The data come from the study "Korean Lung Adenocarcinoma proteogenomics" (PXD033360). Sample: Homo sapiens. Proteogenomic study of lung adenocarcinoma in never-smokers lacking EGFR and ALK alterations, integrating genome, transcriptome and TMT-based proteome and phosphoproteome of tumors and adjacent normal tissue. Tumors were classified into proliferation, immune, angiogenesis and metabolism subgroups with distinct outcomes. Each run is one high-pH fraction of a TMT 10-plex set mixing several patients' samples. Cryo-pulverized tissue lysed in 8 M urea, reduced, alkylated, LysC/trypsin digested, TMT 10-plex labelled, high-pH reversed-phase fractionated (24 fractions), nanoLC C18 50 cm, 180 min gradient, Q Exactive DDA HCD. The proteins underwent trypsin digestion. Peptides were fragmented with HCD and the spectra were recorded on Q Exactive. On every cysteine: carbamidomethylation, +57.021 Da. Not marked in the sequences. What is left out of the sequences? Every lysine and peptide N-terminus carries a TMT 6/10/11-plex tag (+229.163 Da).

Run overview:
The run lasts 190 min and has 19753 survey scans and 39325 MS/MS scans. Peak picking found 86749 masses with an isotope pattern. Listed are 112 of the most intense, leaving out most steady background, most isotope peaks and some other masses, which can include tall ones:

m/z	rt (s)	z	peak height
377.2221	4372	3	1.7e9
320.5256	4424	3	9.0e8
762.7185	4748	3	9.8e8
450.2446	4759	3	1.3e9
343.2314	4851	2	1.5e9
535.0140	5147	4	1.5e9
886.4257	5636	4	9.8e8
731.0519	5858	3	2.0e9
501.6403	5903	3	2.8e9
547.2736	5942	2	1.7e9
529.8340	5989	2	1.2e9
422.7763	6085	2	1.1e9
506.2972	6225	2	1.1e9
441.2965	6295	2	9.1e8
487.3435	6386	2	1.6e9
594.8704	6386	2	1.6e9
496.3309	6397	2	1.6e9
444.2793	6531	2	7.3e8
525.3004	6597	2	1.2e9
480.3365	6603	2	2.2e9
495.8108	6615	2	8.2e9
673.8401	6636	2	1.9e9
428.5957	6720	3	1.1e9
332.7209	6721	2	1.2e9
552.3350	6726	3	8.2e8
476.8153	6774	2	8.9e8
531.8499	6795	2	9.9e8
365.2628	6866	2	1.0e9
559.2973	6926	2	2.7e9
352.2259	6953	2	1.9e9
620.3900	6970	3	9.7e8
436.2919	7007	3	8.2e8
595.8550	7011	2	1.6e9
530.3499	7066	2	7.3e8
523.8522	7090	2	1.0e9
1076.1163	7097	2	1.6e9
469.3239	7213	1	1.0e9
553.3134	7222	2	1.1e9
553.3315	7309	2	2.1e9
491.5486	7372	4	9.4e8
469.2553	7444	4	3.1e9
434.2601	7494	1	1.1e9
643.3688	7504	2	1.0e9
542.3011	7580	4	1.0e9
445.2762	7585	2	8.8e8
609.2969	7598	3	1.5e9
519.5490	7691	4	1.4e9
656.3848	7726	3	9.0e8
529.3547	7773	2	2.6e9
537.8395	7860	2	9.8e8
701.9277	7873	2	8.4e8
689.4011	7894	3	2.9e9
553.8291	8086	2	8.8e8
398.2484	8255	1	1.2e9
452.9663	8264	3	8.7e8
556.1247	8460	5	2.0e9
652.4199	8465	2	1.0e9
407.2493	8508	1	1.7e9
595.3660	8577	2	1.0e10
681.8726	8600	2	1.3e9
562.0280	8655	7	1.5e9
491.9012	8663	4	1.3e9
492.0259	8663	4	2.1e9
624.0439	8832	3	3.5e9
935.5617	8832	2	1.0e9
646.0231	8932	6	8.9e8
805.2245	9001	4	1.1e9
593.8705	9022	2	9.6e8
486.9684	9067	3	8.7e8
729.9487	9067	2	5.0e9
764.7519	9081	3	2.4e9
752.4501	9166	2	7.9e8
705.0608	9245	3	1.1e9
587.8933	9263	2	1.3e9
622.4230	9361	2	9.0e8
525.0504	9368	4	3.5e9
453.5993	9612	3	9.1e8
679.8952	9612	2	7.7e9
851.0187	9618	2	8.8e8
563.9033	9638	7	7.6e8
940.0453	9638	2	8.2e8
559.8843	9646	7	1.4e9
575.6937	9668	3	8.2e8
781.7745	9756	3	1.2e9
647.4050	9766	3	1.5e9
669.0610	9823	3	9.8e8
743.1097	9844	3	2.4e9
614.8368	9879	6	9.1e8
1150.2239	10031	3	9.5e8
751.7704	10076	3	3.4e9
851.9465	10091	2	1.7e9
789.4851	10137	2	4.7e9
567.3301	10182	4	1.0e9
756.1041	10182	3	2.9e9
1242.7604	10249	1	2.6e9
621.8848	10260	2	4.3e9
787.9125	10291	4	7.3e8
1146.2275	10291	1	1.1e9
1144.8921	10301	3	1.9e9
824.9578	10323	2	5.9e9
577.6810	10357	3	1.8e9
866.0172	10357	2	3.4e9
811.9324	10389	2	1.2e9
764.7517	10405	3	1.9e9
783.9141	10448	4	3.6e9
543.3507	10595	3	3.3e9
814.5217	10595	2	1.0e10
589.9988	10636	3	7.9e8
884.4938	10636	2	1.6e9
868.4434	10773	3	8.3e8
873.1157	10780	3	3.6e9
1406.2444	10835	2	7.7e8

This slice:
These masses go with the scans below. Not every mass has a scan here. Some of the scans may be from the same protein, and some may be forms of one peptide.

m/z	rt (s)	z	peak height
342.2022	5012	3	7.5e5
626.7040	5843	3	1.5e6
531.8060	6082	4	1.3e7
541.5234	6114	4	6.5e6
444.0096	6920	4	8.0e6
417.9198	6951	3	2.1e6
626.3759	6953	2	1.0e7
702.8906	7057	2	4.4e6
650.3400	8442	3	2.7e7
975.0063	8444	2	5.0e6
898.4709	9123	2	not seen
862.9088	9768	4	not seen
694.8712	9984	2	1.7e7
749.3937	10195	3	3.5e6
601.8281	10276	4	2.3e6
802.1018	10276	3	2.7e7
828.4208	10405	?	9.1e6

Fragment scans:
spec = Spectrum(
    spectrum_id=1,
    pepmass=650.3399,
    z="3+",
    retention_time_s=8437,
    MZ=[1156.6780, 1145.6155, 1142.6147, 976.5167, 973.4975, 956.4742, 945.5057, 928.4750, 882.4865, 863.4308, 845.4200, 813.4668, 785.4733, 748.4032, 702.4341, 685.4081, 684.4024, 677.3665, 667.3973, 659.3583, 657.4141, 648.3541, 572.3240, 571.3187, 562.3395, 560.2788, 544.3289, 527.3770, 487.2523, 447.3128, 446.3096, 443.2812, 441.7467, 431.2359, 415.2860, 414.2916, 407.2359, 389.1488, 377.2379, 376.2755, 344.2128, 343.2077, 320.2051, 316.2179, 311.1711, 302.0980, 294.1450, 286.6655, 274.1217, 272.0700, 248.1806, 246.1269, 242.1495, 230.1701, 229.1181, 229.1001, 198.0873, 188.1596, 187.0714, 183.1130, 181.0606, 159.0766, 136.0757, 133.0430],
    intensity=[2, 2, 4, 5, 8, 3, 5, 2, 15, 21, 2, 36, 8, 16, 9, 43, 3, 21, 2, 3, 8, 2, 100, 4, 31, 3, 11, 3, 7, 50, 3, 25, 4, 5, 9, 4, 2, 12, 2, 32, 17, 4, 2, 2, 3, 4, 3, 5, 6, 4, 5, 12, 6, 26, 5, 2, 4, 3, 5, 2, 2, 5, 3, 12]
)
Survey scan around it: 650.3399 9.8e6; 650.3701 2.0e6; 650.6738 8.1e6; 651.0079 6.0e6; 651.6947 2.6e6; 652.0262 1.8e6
Match: NVELQCLDADDAK - 0.99
Protein: Band 3 anion transport protein (SLC4A1, P02730)
Matched peaks: 376.2755 -> y1 | 447.3128 -> y2 | 562.3395 -> y3 | 677.3665 -> y4 | 748.4032 -> y5 | 863.4308 -> y6 | 976.5167 -> y7 | 344.2128 -> b1 | 443.2812 -> b2 | 572.3240 -> b3 | 685.4081 -> b4 | 813.4668 -> b5 | 973.4975 -> b6 | 659.3583 -> y4-H2O | 845.4200 -> y6-H2O | 667.3973 -> b4-H2O | 956.4742 -> b6-NH3 | 316.2179 -> a1 | 415.2860 -> a2 | 544.3289 -> a3 | 657.4141 -> a4 | 785.4733 -> a5 | 945.5057 -> a6 | 159.0766 -> DA-CO internal | 187.0714 -> DA internal | 229.1181 -> VE internal | 242.1495 -> LQ internal | 246.1269 -> CL-CO internal | 274.1217 -> CL internal | 302.0980 -> DAD internal | 389.1488 -> CLD internal | 133.0430 -> Imm-C(cam) | 230.1701 -> whole tag

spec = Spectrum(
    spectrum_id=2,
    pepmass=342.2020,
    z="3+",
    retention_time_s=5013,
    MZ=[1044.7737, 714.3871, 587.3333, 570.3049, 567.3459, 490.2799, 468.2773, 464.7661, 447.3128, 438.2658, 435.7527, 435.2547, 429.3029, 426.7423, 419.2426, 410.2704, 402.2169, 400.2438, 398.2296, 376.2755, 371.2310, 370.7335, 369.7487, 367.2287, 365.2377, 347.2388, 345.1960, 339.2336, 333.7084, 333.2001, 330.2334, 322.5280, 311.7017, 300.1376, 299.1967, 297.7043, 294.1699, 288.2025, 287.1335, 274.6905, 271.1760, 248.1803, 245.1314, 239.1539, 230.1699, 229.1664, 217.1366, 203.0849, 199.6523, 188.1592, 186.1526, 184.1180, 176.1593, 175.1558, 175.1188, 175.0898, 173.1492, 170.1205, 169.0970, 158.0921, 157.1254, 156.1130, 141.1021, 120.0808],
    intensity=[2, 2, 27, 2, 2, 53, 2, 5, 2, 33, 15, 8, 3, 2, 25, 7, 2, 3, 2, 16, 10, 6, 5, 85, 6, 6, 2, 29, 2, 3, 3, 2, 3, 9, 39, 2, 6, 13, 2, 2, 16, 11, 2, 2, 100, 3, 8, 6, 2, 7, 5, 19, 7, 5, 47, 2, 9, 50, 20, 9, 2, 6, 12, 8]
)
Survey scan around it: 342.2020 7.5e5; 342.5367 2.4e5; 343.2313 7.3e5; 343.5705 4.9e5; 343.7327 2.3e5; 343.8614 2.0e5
Match: HAPAMLR - 0.99
Protein: Protein PRRC2A (PRRC2A, P48634)
Matched peaks: 175.1188 -> y1 | 288.2025 -> y2 | 419.2426 -> y3 | 490.2799 -> y4 | 587.3333 -> y5 | 294.1699 -> y5 2+ | 367.2287 -> b1 | 184.1180 -> b1 2+ | 438.2658 -> b2 | 158.0921 -> y1-NH3 | 271.1760 -> y2-NH3 | 402.2169 -> y3-NH3 | 570.3049 -> y5-NH3 | 339.2336 -> a1 | 410.2704 -> a2 | 141.1021 -> AP-CO internal | 169.0970 -> AP internal | 175.0898 -> AM-CO internal | 203.0849 -> AM internal | 217.1366 -> ML-CO internal | 245.1314 -> ML internal | 300.1376 -> PAM internal | 230.1699 -> whole tag

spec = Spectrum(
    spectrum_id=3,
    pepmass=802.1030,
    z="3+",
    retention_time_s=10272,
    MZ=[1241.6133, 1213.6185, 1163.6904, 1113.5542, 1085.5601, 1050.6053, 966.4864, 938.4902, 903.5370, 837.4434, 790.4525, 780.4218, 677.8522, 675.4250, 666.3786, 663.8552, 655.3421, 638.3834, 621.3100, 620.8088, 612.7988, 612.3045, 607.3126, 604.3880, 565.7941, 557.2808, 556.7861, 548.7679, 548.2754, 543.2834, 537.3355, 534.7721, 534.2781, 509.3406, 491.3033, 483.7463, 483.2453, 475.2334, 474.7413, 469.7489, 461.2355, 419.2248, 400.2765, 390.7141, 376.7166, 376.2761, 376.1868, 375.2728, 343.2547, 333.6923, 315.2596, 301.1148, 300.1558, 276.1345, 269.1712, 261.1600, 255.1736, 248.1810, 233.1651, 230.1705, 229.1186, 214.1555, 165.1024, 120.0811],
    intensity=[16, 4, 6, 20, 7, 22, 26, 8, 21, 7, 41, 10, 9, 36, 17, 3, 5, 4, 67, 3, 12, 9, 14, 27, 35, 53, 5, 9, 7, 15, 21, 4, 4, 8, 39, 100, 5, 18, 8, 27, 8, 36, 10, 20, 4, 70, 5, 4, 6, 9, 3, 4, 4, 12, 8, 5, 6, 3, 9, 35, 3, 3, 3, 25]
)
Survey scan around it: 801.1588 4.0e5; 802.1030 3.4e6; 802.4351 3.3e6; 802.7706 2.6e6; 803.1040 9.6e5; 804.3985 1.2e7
Match: IGHENGEFQIFLDALDK - 0.99
Protein: Carbonic anhydrase 3 (CA3, P07451)
Matched peaks: 376.2761 -> y1 | 491.3033 -> y2 | 604.3880 -> y3 | 675.4250 -> y4 | 790.4525 -> y5 | 903.5370 -> y6 | 1050.6053 -> y7 | 1163.6904 -> y8 | 343.2547 -> b1 | 400.2765 -> b2 | 537.3355 -> b3 | 269.1712 -> b3 2+ | 666.3786 -> b4 | 333.6923 -> b4 2+ | 780.4218 -> b5 | 390.7141 -> b5 2+ | 837.4434 -> b6 | 419.2248 -> b6 2+ | 966.4864 -> b7 | 483.7463 -> b7 2+ | 1113.5542 -> b8 | 557.2808 -> b8 2+ | 1241.6133 -> b9 | 621.3100 -> b9 2+ | 677.8522 -> b10 2+ | 474.7413 -> b7-H2O 2+ | 475.2334 -> b7-NH3 2+ | 548.2754 -> b8-H2O 2+ | 548.7679 -> b8-NH3 2+ | 612.3045 -> b9-H2O 2+ | 612.7988 -> b9-NH3 2+ | 315.2596 -> a1 | 509.3406 -> a3 | 638.3834 -> a4 | 938.4902 -> a7 | 1085.5601 -> a8 | 1213.6185 -> a9 | 229.1186 -> LD internal | 233.1651 -> IF-CO internal | 261.1600 -> IF internal | 276.1345 -> FQ internal | 300.1558 -> LDA internal | 301.1148 -> ENG internal | 376.1868 -> FLD internal | 120.0811 -> Imm-F | 230.1705 -> whole tag

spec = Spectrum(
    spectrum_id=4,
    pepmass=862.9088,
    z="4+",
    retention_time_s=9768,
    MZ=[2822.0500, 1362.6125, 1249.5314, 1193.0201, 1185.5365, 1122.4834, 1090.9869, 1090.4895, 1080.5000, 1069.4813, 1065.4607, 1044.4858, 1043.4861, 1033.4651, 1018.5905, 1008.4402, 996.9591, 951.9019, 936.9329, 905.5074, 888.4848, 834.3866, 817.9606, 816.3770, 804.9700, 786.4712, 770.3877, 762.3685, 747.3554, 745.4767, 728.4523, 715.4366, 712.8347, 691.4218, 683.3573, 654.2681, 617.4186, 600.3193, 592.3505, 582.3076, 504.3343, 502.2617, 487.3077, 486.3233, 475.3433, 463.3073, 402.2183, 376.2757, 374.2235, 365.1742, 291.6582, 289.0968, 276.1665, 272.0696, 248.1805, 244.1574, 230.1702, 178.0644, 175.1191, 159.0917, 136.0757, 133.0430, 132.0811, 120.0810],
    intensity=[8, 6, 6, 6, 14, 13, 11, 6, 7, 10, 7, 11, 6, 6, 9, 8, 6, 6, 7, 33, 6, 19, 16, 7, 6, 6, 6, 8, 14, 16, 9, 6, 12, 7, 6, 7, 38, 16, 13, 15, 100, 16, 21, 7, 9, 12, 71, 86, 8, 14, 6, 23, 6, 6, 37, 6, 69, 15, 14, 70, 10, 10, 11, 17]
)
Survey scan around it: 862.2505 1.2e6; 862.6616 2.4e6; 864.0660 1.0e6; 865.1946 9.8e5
Match: GDPTM(+15.99)SWNDINCEHLNNWICQIQK via the M+1 peak - 0.75 / GDPTM(+15.99)SWNDINCEHLNN(+0.98)WICQIQK - 0.15
Protein: Macrophage mannose receptor 1 (MRC1, P22897)
Matched peaks for the leading candidate: 376.2757 -> y1 | 504.3343 -> y2 | 617.4186 -> y3 | 745.4767 -> y4 | 905.5074 -> y5 | 1018.5905 -> y6 | 402.2183 -> b2 | 600.3193 -> b4 | 747.3554 -> b5 | 834.3866 -> b6 | 1249.5314 -> b9 | 1362.6125 -> b10 | 951.9019 -> b14 2+ | 1008.4402 -> b15 2+ | 1065.4607 -> b16 2+ | 1122.4834 -> b17 2+ | 486.3233 -> y2-H2O | 487.3077 -> y2-NH3 | 244.1574 -> y2-NH3 2+ | 728.4523 -> y4-NH3 | 888.4848 -> y5-NH3 | 582.3076 -> b4-H2O | 683.3573 -> b5-CH4SO | 770.3877 -> b6-CH4SO | 816.3770 -> b6-H2O | 1185.5365 -> b9-CH4SO | 374.2235 -> a2 | 289.0968 -> CQ internal | 133.0430 -> Imm-C(cam) | 159.0917 -> Imm-W | 230.1702 -> whole tag

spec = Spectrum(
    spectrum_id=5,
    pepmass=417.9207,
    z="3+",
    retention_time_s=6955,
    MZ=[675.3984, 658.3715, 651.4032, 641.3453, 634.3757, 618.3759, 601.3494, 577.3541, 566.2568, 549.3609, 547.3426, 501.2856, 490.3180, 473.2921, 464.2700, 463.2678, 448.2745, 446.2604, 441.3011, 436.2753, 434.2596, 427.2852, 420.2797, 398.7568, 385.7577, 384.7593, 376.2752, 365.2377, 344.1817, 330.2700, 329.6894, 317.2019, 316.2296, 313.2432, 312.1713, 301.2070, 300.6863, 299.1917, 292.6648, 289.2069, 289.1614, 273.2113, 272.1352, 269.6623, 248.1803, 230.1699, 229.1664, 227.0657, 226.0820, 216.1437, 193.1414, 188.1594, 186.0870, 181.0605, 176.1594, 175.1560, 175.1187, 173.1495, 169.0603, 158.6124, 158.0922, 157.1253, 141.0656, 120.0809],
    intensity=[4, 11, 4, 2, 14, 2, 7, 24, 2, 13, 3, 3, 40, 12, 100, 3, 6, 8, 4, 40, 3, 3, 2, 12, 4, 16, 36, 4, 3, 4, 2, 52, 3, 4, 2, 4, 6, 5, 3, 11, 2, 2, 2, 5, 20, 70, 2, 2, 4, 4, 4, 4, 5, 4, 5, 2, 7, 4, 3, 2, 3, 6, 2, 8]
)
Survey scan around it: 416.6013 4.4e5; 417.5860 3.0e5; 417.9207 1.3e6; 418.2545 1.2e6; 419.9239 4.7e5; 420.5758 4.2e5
Match: SFIGQNK - 0.99
Protein: RUN and FYVE domain-containing protein 1 (RUFY1, Q96T51)
Matched peaks: 376.2752 -> y1 | 490.3180 -> y2 | 618.3759 -> y3 | 675.3984 -> y4 | 317.2019 -> b1 | 464.2700 -> b2 | 577.3541 -> b3 | 634.3757 -> b4 | 473.2921 -> y2-NH3 | 601.3494 -> y3-NH3 | 658.3715 -> y4-NH3 | 329.6894 -> y4-NH3 2+ | 446.2604 -> b2-H2O | 289.2069 -> a1 | 436.2753 -> a2 | 549.3609 -> a3 | 158.0922 -> GQ-CO internal | 186.0870 -> GQ internal | 120.0809 -> Imm-F | 230.1699 -> whole tag

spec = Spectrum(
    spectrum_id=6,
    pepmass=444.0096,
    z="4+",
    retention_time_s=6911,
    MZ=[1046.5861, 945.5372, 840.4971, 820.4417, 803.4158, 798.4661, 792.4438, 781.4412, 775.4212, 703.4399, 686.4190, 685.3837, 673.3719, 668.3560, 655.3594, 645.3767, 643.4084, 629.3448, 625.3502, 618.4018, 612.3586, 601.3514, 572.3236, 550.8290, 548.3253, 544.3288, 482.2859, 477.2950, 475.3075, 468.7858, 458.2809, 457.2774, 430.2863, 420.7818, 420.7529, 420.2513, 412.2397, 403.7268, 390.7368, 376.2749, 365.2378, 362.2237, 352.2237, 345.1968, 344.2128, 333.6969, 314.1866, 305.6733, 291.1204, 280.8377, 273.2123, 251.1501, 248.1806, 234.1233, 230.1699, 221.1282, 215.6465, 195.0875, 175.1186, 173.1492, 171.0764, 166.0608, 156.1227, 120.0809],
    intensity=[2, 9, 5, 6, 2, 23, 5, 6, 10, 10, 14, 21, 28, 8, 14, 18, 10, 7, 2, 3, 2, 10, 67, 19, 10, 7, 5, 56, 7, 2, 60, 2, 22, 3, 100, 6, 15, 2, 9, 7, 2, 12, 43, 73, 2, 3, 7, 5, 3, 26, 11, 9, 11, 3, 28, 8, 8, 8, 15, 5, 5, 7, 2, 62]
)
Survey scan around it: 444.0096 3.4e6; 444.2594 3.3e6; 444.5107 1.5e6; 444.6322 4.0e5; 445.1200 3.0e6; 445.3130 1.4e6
Match: DINTFIHGNKR - 0.99
Protein: Angiogenin (ANG, P03950)
Matched peaks: 175.1186 -> y1 | 703.4399 -> y4 | 352.2237 -> y4 2+ | 840.4971 -> y5 | 420.7529 -> y5 2+ | 280.8377 -> y5 3+ | 477.2950 -> y6 2+ | 550.8290 -> y7 2+ | 601.3514 -> y8 2+ | 345.1968 -> b1 | 458.2809 -> b2 | 572.3236 -> b3 | 673.3719 -> b4 | 820.4417 -> b5 | 686.4190 -> y4-NH3 | 412.2397 -> y5-NH3 2+ | 468.7858 -> y6-NH3 2+ | 655.3594 -> b4-H2O | 803.4158 -> b5-NH3 | 430.2863 -> a2 | 544.3288 -> a3 | 645.3767 -> a4 | 792.4438 -> a5 | 195.0875 -> HG internal | 251.1501 -> IH internal | 120.0809 -> Imm-F | 230.1699 -> whole tag

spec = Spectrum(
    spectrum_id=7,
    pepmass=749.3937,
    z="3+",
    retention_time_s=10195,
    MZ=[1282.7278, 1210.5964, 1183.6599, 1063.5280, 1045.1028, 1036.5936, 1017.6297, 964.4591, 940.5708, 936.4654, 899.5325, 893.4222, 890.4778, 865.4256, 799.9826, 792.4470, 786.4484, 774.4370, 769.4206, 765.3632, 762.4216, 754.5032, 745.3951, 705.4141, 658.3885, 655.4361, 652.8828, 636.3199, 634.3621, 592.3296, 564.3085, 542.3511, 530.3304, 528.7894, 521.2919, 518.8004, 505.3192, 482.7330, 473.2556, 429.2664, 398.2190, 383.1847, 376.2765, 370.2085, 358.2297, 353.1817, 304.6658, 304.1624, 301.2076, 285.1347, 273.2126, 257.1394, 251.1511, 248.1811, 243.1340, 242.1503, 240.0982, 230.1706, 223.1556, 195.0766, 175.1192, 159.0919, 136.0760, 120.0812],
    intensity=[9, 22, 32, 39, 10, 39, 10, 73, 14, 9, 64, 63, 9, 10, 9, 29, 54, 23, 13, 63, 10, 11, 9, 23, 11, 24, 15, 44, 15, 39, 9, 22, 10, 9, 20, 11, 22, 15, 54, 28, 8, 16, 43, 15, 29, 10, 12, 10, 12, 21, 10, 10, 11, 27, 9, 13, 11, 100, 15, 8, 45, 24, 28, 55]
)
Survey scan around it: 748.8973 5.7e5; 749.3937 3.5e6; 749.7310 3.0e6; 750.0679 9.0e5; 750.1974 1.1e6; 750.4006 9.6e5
Match: QDYEQAVFHLQQLLER - 0.99
Protein: Tetratricopeptide repeat protein 21B (TTC21B, Q7Z4L5)
Matched peaks: 175.1192 -> y1 | 304.1624 -> y2 | 530.3304 -> y4 | 658.3885 -> y5 | 786.4484 -> y6 | 899.5325 -> y7 | 1036.5936 -> y8 | 518.8004 -> y8 2+ | 1183.6599 -> y9 | 592.3296 -> y9 2+ | 1282.7278 -> y10 | 358.2297 -> b1 | 473.2556 -> b2 | 636.3199 -> b3 | 765.3632 -> b4 | 893.4222 -> b5 | 964.4591 -> b6 | 1063.5280 -> b7 | 1210.5964 -> b8 | 769.4206 -> y6-NH3 | 936.4654 -> y15-NH3 2+ | 865.4256 -> a5 | 223.1556 -> HL-CO internal | 242.1503 -> LQ internal | 243.1340 -> LE internal | 251.1511 -> HL internal | 257.1394 -> FH-CO internal | 285.1347 -> FH internal | 370.2085 -> LQQ internal | 398.2190 -> FHL internal | 120.0812 -> Imm-F | 136.0760 -> Imm-Y | 230.1706 -> whole tag

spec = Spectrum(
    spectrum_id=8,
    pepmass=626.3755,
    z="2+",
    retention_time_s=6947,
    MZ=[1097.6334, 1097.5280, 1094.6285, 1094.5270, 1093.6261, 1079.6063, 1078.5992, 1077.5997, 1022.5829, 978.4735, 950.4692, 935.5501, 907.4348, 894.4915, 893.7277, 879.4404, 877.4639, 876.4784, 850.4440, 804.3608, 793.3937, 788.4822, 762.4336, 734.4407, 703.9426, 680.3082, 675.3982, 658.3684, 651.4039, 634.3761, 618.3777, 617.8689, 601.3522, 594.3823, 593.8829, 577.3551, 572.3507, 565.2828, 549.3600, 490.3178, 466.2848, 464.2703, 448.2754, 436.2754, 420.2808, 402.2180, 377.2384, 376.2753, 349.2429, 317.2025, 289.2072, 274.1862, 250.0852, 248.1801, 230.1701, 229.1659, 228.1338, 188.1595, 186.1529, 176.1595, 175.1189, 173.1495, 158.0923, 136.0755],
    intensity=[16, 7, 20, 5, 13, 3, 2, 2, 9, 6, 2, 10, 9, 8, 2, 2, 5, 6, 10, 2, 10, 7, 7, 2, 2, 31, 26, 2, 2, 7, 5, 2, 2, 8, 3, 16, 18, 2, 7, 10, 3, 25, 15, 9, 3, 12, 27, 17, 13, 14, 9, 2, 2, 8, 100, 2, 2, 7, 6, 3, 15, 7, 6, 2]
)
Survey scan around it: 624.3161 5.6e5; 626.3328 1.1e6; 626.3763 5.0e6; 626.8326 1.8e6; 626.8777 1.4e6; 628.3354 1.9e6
Same neutral mass as scan 5, at another charge and at about the same time. Shared peaks include that scan's b1, b2, b3, b4, y1, y2, y3 and y4.
Match: SFIGQNK - 0.99
Protein: RUN and FYVE domain-containing protein 1 (RUFY1, Q96T51)
Matched peaks: 376.2753 -> y1 | 490.3178 -> y2 | 618.3777 -> y3 | 675.3982 -> y4 | 788.4822 -> y5 | 935.5501 -> y6 | 317.2025 -> b1 | 464.2703 -> b2 | 577.3551 -> b3 | 634.3761 -> b4 | 762.4336 -> b5 | 876.4784 -> b6 | 601.3522 -> y3-NH3 | 658.3684 -> y4-NH3 | 289.2072 -> a1 | 436.2754 -> a2 | 549.3600 -> a3 | 734.4407 -> a5 | 617.8689 -> p-NH3 2+ | 230.1701 -> whole tag

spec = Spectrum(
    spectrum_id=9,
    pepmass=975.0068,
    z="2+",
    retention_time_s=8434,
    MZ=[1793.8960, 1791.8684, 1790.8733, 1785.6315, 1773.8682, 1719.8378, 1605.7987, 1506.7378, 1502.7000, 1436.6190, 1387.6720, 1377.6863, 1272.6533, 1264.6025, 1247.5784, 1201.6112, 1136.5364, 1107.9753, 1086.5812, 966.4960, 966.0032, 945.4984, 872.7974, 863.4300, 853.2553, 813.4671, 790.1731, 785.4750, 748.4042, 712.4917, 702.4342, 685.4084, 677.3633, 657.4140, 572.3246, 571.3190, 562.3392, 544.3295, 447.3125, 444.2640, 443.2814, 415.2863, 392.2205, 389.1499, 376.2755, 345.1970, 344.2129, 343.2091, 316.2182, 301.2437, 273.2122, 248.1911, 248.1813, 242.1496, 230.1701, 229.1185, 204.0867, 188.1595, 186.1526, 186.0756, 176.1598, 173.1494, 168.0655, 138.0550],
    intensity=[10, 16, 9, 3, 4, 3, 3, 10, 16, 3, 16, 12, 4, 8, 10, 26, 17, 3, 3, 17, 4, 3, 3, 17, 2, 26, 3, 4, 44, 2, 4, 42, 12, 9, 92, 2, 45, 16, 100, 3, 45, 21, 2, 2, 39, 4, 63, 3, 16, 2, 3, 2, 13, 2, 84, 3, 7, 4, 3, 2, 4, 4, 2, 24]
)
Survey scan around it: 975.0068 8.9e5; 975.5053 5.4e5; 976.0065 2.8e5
The same neutral mass as scan 1, in a different charge state and at about the same time. The peaks in common include scan 1's b4, b5, y1, y2, y3, y4, y5 and y6.
Match: NVELQCLDADDAK - 0.99
Protein: Band 3 anion transport protein (SLC4A1, P02730)
Matched peaks: 376.2755 -> y1 | 447.3125 -> y2 | 562.3392 -> y3 | 677.3633 -> y4 | 748.4042 -> y5 | 863.4300 -> y6 | 1136.5364 -> y8 | 1264.6025 -> y9 | 1377.6863 -> y10 | 1506.7378 -> y11 | 1605.7987 -> y12 | 344.2129 -> b1 | 443.2814 -> b2 | 572.3246 -> b3 | 685.4084 -> b4 | 813.4671 -> b5 | 1086.5812 -> b7 | 1201.6112 -> b8 | 1272.6533 -> b9 | 1387.6720 -> b10 | 1502.7000 -> b11 | 1247.5784 -> y9-NH3 | 316.2182 -> a1 | 415.2863 -> a2 | 544.3295 -> a3 | 657.4140 -> a4 | 785.4750 -> a5 | 966.0032 -> p-H2O 2+ | 966.4960 -> p-NH3 2+ | 229.1185 -> VE internal | 242.1496 -> LQ internal | 389.1499 -> CLD internal | 230.1701 -> whole tag

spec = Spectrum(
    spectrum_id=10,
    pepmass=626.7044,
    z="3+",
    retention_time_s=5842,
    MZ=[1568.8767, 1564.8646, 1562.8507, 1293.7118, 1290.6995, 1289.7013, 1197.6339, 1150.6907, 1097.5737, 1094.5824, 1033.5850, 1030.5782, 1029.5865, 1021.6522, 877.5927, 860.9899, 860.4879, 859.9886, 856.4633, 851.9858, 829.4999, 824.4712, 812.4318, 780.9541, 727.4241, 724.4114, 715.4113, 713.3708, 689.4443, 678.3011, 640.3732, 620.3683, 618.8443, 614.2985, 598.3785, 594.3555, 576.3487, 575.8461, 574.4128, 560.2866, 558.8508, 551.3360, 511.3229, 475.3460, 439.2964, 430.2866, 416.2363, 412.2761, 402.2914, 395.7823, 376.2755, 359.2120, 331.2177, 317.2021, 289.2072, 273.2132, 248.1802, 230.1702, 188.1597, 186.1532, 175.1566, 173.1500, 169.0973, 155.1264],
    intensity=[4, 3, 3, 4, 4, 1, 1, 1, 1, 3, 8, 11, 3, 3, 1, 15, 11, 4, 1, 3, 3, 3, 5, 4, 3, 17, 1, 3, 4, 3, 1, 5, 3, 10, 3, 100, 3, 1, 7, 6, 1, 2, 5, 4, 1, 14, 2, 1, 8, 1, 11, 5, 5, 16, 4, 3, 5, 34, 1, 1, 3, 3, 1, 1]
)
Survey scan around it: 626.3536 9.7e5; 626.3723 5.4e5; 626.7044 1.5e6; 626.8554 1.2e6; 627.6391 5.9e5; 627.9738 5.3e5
Match: SLPAEEGSSGKK via the M+1 peak - 0.99
Protein: G patch domain-containing protein 8 (GPATCH8, Q9UKJ3)
Matched peaks: 376.2755 -> y1 | 395.7823 -> y3 2+ | 877.5927 -> y4 | 439.2964 -> y4 2+ | 1021.6522 -> y6 | 511.3229 -> y6 2+ | 1150.6907 -> y7 | 575.8461 -> y7 2+ | 640.3732 -> y8 2+ | 724.4114 -> y10 2+ | 780.9541 -> y11 2+ | 317.2021 -> b1 | 430.2866 -> b2 | 598.3785 -> b4 | 727.4241 -> b5 | 856.4633 -> b6 | 715.4113 -> y10-H2O 2+ | 412.2761 -> b2-H2O | 289.2072 -> a1 | 402.2914 -> a2 | 620.3683 -> p-H2O 3+ | 230.1702 -> whole tag | 576.3487 -> y7 2+ 13C

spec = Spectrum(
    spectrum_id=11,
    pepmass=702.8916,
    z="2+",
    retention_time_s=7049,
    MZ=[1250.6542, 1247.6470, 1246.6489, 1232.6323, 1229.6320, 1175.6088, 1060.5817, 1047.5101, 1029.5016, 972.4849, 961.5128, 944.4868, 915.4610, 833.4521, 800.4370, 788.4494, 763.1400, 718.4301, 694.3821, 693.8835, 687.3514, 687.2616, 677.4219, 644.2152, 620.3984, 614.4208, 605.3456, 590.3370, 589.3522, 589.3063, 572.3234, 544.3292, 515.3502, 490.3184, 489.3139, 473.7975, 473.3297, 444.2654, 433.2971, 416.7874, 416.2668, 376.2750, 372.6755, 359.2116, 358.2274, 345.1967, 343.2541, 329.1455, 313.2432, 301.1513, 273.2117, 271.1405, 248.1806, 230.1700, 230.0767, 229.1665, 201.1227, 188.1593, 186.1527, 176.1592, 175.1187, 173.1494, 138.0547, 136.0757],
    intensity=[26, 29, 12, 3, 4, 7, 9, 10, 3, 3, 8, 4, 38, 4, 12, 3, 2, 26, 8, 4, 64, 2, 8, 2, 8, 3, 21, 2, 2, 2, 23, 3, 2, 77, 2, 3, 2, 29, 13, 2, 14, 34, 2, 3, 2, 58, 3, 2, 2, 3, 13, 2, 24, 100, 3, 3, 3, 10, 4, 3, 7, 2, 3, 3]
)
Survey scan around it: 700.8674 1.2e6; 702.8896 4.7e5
Match: DVQDLDGGK - 0.99
Protein: RUN and FYVE domain-containing protein 1 (RUFY1, Q96T51)
Matched peaks: 376.2750 -> y1 | 433.2971 -> y2 | 490.3184 -> y3 | 605.3456 -> y4 | 718.4301 -> y5 | 833.4521 -> y6 | 961.5128 -> y7 | 1060.5817 -> y8 | 345.1967 -> b1 | 444.2654 -> b2 | 572.3234 -> b3 | 687.3514 -> b4 | 800.4370 -> b5 | 915.4610 -> b6 | 972.4849 -> b7 | 1029.5016 -> b8 | 944.4868 -> y7-NH3 | 416.2668 -> a2 | 544.3292 -> a3 | 693.8835 -> p-H2O 2+ | 694.3821 -> p-NH3 2+ | 230.0767 -> DGG internal | 230.1700 -> whole tag

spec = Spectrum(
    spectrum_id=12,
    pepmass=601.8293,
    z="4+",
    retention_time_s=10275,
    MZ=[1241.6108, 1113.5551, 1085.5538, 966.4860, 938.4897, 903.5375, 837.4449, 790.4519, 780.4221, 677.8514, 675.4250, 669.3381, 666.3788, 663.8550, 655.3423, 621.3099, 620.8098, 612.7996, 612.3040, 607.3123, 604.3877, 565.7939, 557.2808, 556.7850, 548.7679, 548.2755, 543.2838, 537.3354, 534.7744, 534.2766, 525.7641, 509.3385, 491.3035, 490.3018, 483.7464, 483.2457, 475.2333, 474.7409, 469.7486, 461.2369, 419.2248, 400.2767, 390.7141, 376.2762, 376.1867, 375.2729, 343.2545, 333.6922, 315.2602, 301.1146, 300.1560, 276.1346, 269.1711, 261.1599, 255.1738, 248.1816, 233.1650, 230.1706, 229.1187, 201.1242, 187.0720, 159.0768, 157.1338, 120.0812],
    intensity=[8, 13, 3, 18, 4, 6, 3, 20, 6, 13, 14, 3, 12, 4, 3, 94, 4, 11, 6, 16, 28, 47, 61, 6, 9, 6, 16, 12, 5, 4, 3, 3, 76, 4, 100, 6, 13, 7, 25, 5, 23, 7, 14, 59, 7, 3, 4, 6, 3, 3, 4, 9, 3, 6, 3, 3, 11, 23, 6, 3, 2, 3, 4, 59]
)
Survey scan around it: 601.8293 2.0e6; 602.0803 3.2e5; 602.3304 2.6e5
The same neutral mass as scan 3, in a different charge state and at about the same time. Shared peaks include that scan's b9 2+, b10 2+, y1, y2, y3, y4, y5 and y6.
Match: IGHENGEFQIFLDALDK - 0.99
Protein: Carbonic anhydrase 3 (CA3, P07451)
Matched peaks: 376.2762 -> y1 | 491.3035 -> y2 | 604.3877 -> y3 | 675.4250 -> y4 | 790.4519 -> y5 | 903.5375 -> y6 | 343.2545 -> b1 | 400.2767 -> b2 | 537.3354 -> b3 | 269.1711 -> b3 2+ | 666.3788 -> b4 | 333.6922 -> b4 2+ | 780.4221 -> b5 | 390.7141 -> b5 2+ | 837.4449 -> b6 | 419.2248 -> b6 2+ | 966.4860 -> b7 | 483.7464 -> b7 2+ | 1113.5551 -> b8 | 557.2808 -> b8 2+ | 1241.6108 -> b9 | 621.3099 -> b9 2+ | 677.8514 -> b10 2+ | 474.7409 -> b7-H2O 2+ | 475.2333 -> b7-NH3 2+ | 548.2755 -> b8-H2O 2+ | 548.7679 -> b8-NH3 2+ | 612.3040 -> b9-H2O 2+ | 612.7996 -> b9-NH3 2+ | 669.3381 -> b10-NH3 2+ | 315.2602 -> a1 | 509.3385 -> a3 | 938.4897 -> a7 | 1085.5538 -> a8 | 159.0768 -> GE-CO internal | 187.0720 -> GE internal | 201.1242 -> LD-CO internal | 229.1187 -> LD internal | 233.1650 -> IF-CO internal | 261.1599 -> IF internal | 276.1346 -> FQ internal | 300.1560 -> LDA internal | 301.1146 -> ENG internal | 376.1867 -> FLD internal | 120.0812 -> Imm-F | 230.1706 -> whole tag

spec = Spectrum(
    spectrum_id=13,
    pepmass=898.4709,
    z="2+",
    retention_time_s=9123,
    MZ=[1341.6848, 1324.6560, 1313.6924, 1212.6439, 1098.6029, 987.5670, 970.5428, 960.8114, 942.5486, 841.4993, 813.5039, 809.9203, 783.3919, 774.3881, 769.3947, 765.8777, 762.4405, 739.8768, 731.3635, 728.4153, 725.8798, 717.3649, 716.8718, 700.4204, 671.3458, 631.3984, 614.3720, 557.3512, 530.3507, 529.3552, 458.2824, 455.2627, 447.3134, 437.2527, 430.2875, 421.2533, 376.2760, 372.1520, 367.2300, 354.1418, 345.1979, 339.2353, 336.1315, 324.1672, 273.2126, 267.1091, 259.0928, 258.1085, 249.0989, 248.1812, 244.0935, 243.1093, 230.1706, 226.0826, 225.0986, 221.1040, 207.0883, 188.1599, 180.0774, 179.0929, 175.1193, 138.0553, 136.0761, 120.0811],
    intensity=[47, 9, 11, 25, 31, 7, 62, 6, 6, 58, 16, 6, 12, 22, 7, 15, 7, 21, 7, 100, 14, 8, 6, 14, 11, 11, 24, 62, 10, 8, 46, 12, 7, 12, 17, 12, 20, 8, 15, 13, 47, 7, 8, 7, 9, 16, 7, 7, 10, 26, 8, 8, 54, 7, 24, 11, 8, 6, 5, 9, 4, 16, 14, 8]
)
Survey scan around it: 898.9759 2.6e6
Match: DLVGNIEQNEHSVI - 0.99
Protein: Macrophage mannose receptor 1 (MRC1, P22897)
Matched peaks: 455.2627 -> y4 | 345.1979 -> b1 | 458.2824 -> b2 | 557.3512 -> b3 | 614.3720 -> b4 | 728.4153 -> b5 | 841.4993 -> b6 | 970.5428 -> b7 | 1098.6029 -> b8 | 1212.6439 -> b9 | 1341.6848 -> b10 | 739.8768 -> b11 2+ | 783.3919 -> b12 2+ | 437.2527 -> y4-H2O | 1324.6560 -> b10-NH3 | 731.3635 -> b11-NH3 2+ | 774.3881 -> b12-H2O 2+ | 430.2875 -> a2 | 529.3552 -> a3 | 700.4204 -> a5 | 813.5039 -> a6 | 942.5486 -> a7 | 1313.6924 -> a10 | 207.0883 -> HS-H2O internal | 225.0986 -> HS internal | 226.0826 -> NE-H2O internal | 243.1093 -> QN internal | 244.0935 -> NE internal | 249.0989 -> EH-H2O internal | 258.1085 -> EQ internal | 267.1091 -> EH internal | 324.1672 -> HSV internal | 336.1315 -> EHS-H2O internal | 354.1418 -> EHS internal | 372.1520 -> EQN internal | 230.1706 -> whole tag

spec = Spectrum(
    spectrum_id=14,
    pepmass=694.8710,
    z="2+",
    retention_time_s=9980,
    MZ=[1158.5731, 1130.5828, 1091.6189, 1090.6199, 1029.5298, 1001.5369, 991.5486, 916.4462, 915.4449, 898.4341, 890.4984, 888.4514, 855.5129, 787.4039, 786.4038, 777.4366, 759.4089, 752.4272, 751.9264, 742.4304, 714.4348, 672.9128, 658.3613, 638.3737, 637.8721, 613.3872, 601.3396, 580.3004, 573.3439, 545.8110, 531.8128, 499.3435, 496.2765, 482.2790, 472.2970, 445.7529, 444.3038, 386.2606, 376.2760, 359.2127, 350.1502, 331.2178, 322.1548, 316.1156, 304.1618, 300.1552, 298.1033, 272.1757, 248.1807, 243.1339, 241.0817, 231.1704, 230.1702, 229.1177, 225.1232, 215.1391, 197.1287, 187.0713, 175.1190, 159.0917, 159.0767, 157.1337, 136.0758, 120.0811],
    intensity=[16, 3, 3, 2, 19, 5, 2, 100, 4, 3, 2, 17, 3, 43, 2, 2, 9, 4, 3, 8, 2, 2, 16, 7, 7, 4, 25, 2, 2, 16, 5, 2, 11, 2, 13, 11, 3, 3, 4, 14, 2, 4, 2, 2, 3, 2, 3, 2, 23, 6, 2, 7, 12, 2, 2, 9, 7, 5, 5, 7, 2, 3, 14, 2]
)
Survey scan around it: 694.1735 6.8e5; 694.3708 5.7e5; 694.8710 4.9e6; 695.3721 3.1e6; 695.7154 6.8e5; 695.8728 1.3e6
Match: EIEGEEIEIV - 0.99
Protein: Heterogeneous nuclear ribonucleoprotein R (HNRNPR, O43390)
Matched peaks: 231.1704 -> y2 | 359.2127 -> b1 | 472.2970 -> b2 | 601.3396 -> b3 | 658.3613 -> b4 | 787.4039 -> b5 | 916.4462 -> b6 | 1029.5298 -> b7 | 1158.5731 -> b8 | 898.4341 -> b6-H2O | 331.2178 -> a1 | 444.3038 -> a2 | 573.3439 -> a3 | 759.4089 -> a5 | 888.4514 -> a6 | 1001.5369 -> a7 | 1130.5828 -> a8 | 159.0767 -> EG-CO internal | 187.0713 -> EG internal | 215.1391 -> IE-CO internal | 225.1232 -> IE-H2O internal | 243.1339 -> IE internal | 298.1033 -> EGE-H2O internal | 300.1552 -> IEG internal | 316.1156 -> EGE internal | 230.1702 -> whole tag

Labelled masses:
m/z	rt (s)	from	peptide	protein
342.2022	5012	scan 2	HAPAMLR	PRRC2A
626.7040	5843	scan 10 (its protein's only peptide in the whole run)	SLPAEEGSSGKK via the M+1 peak	GPATCH8 (rests on one peptide)
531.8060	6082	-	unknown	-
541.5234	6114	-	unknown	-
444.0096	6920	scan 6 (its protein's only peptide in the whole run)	DINTFIHGNKR	ANG (rests on one peptide)
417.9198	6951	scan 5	SFIGQNK	RUFY1
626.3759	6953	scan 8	SFIGQNK	RUFY1
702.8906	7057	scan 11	DVQDLDGGK	RUFY1
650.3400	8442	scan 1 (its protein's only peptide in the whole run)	NVELQCLDADDAK	SLC4A1 (rests on one peptide)
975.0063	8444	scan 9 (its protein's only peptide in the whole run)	NVELQCLDADDAK	SLC4A1 (rests on one peptide)
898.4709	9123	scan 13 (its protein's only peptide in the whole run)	DLVGNIEQNEHSVI	MRC1 (rests on one peptide)
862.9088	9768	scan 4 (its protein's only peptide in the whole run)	GDPTM(+15.99)SWNDINCEHLNNWICQIQK via the M+1 peak (uncertain)	MRC1 (rests on one peptide)
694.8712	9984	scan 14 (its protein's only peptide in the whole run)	EIEGEEIEIV	HNRNPR (rests on one peptide)
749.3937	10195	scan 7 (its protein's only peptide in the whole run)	QDYEQAVFHLQQLLER	TTC21B (rests on one peptide)
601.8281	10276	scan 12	IGHENGEFQIFLDALDK	CA3
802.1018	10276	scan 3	IGHENGEFQIFLDALDK	CA3
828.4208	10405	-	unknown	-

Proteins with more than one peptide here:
- Scans 4 and 13: 2 peptides of Macrophage mannose receptor 1 (MRC1, P22897). These scans cover residues 758-781 and 1443-1456 of its 1456 residues.
- Scans 5, 8 and 11: 2 peptides of RUN and FYVE domain-containing protein 1 (RUFY1, Q96T51). These scans cover residues 165-171 and 288-296 of its 708 residues.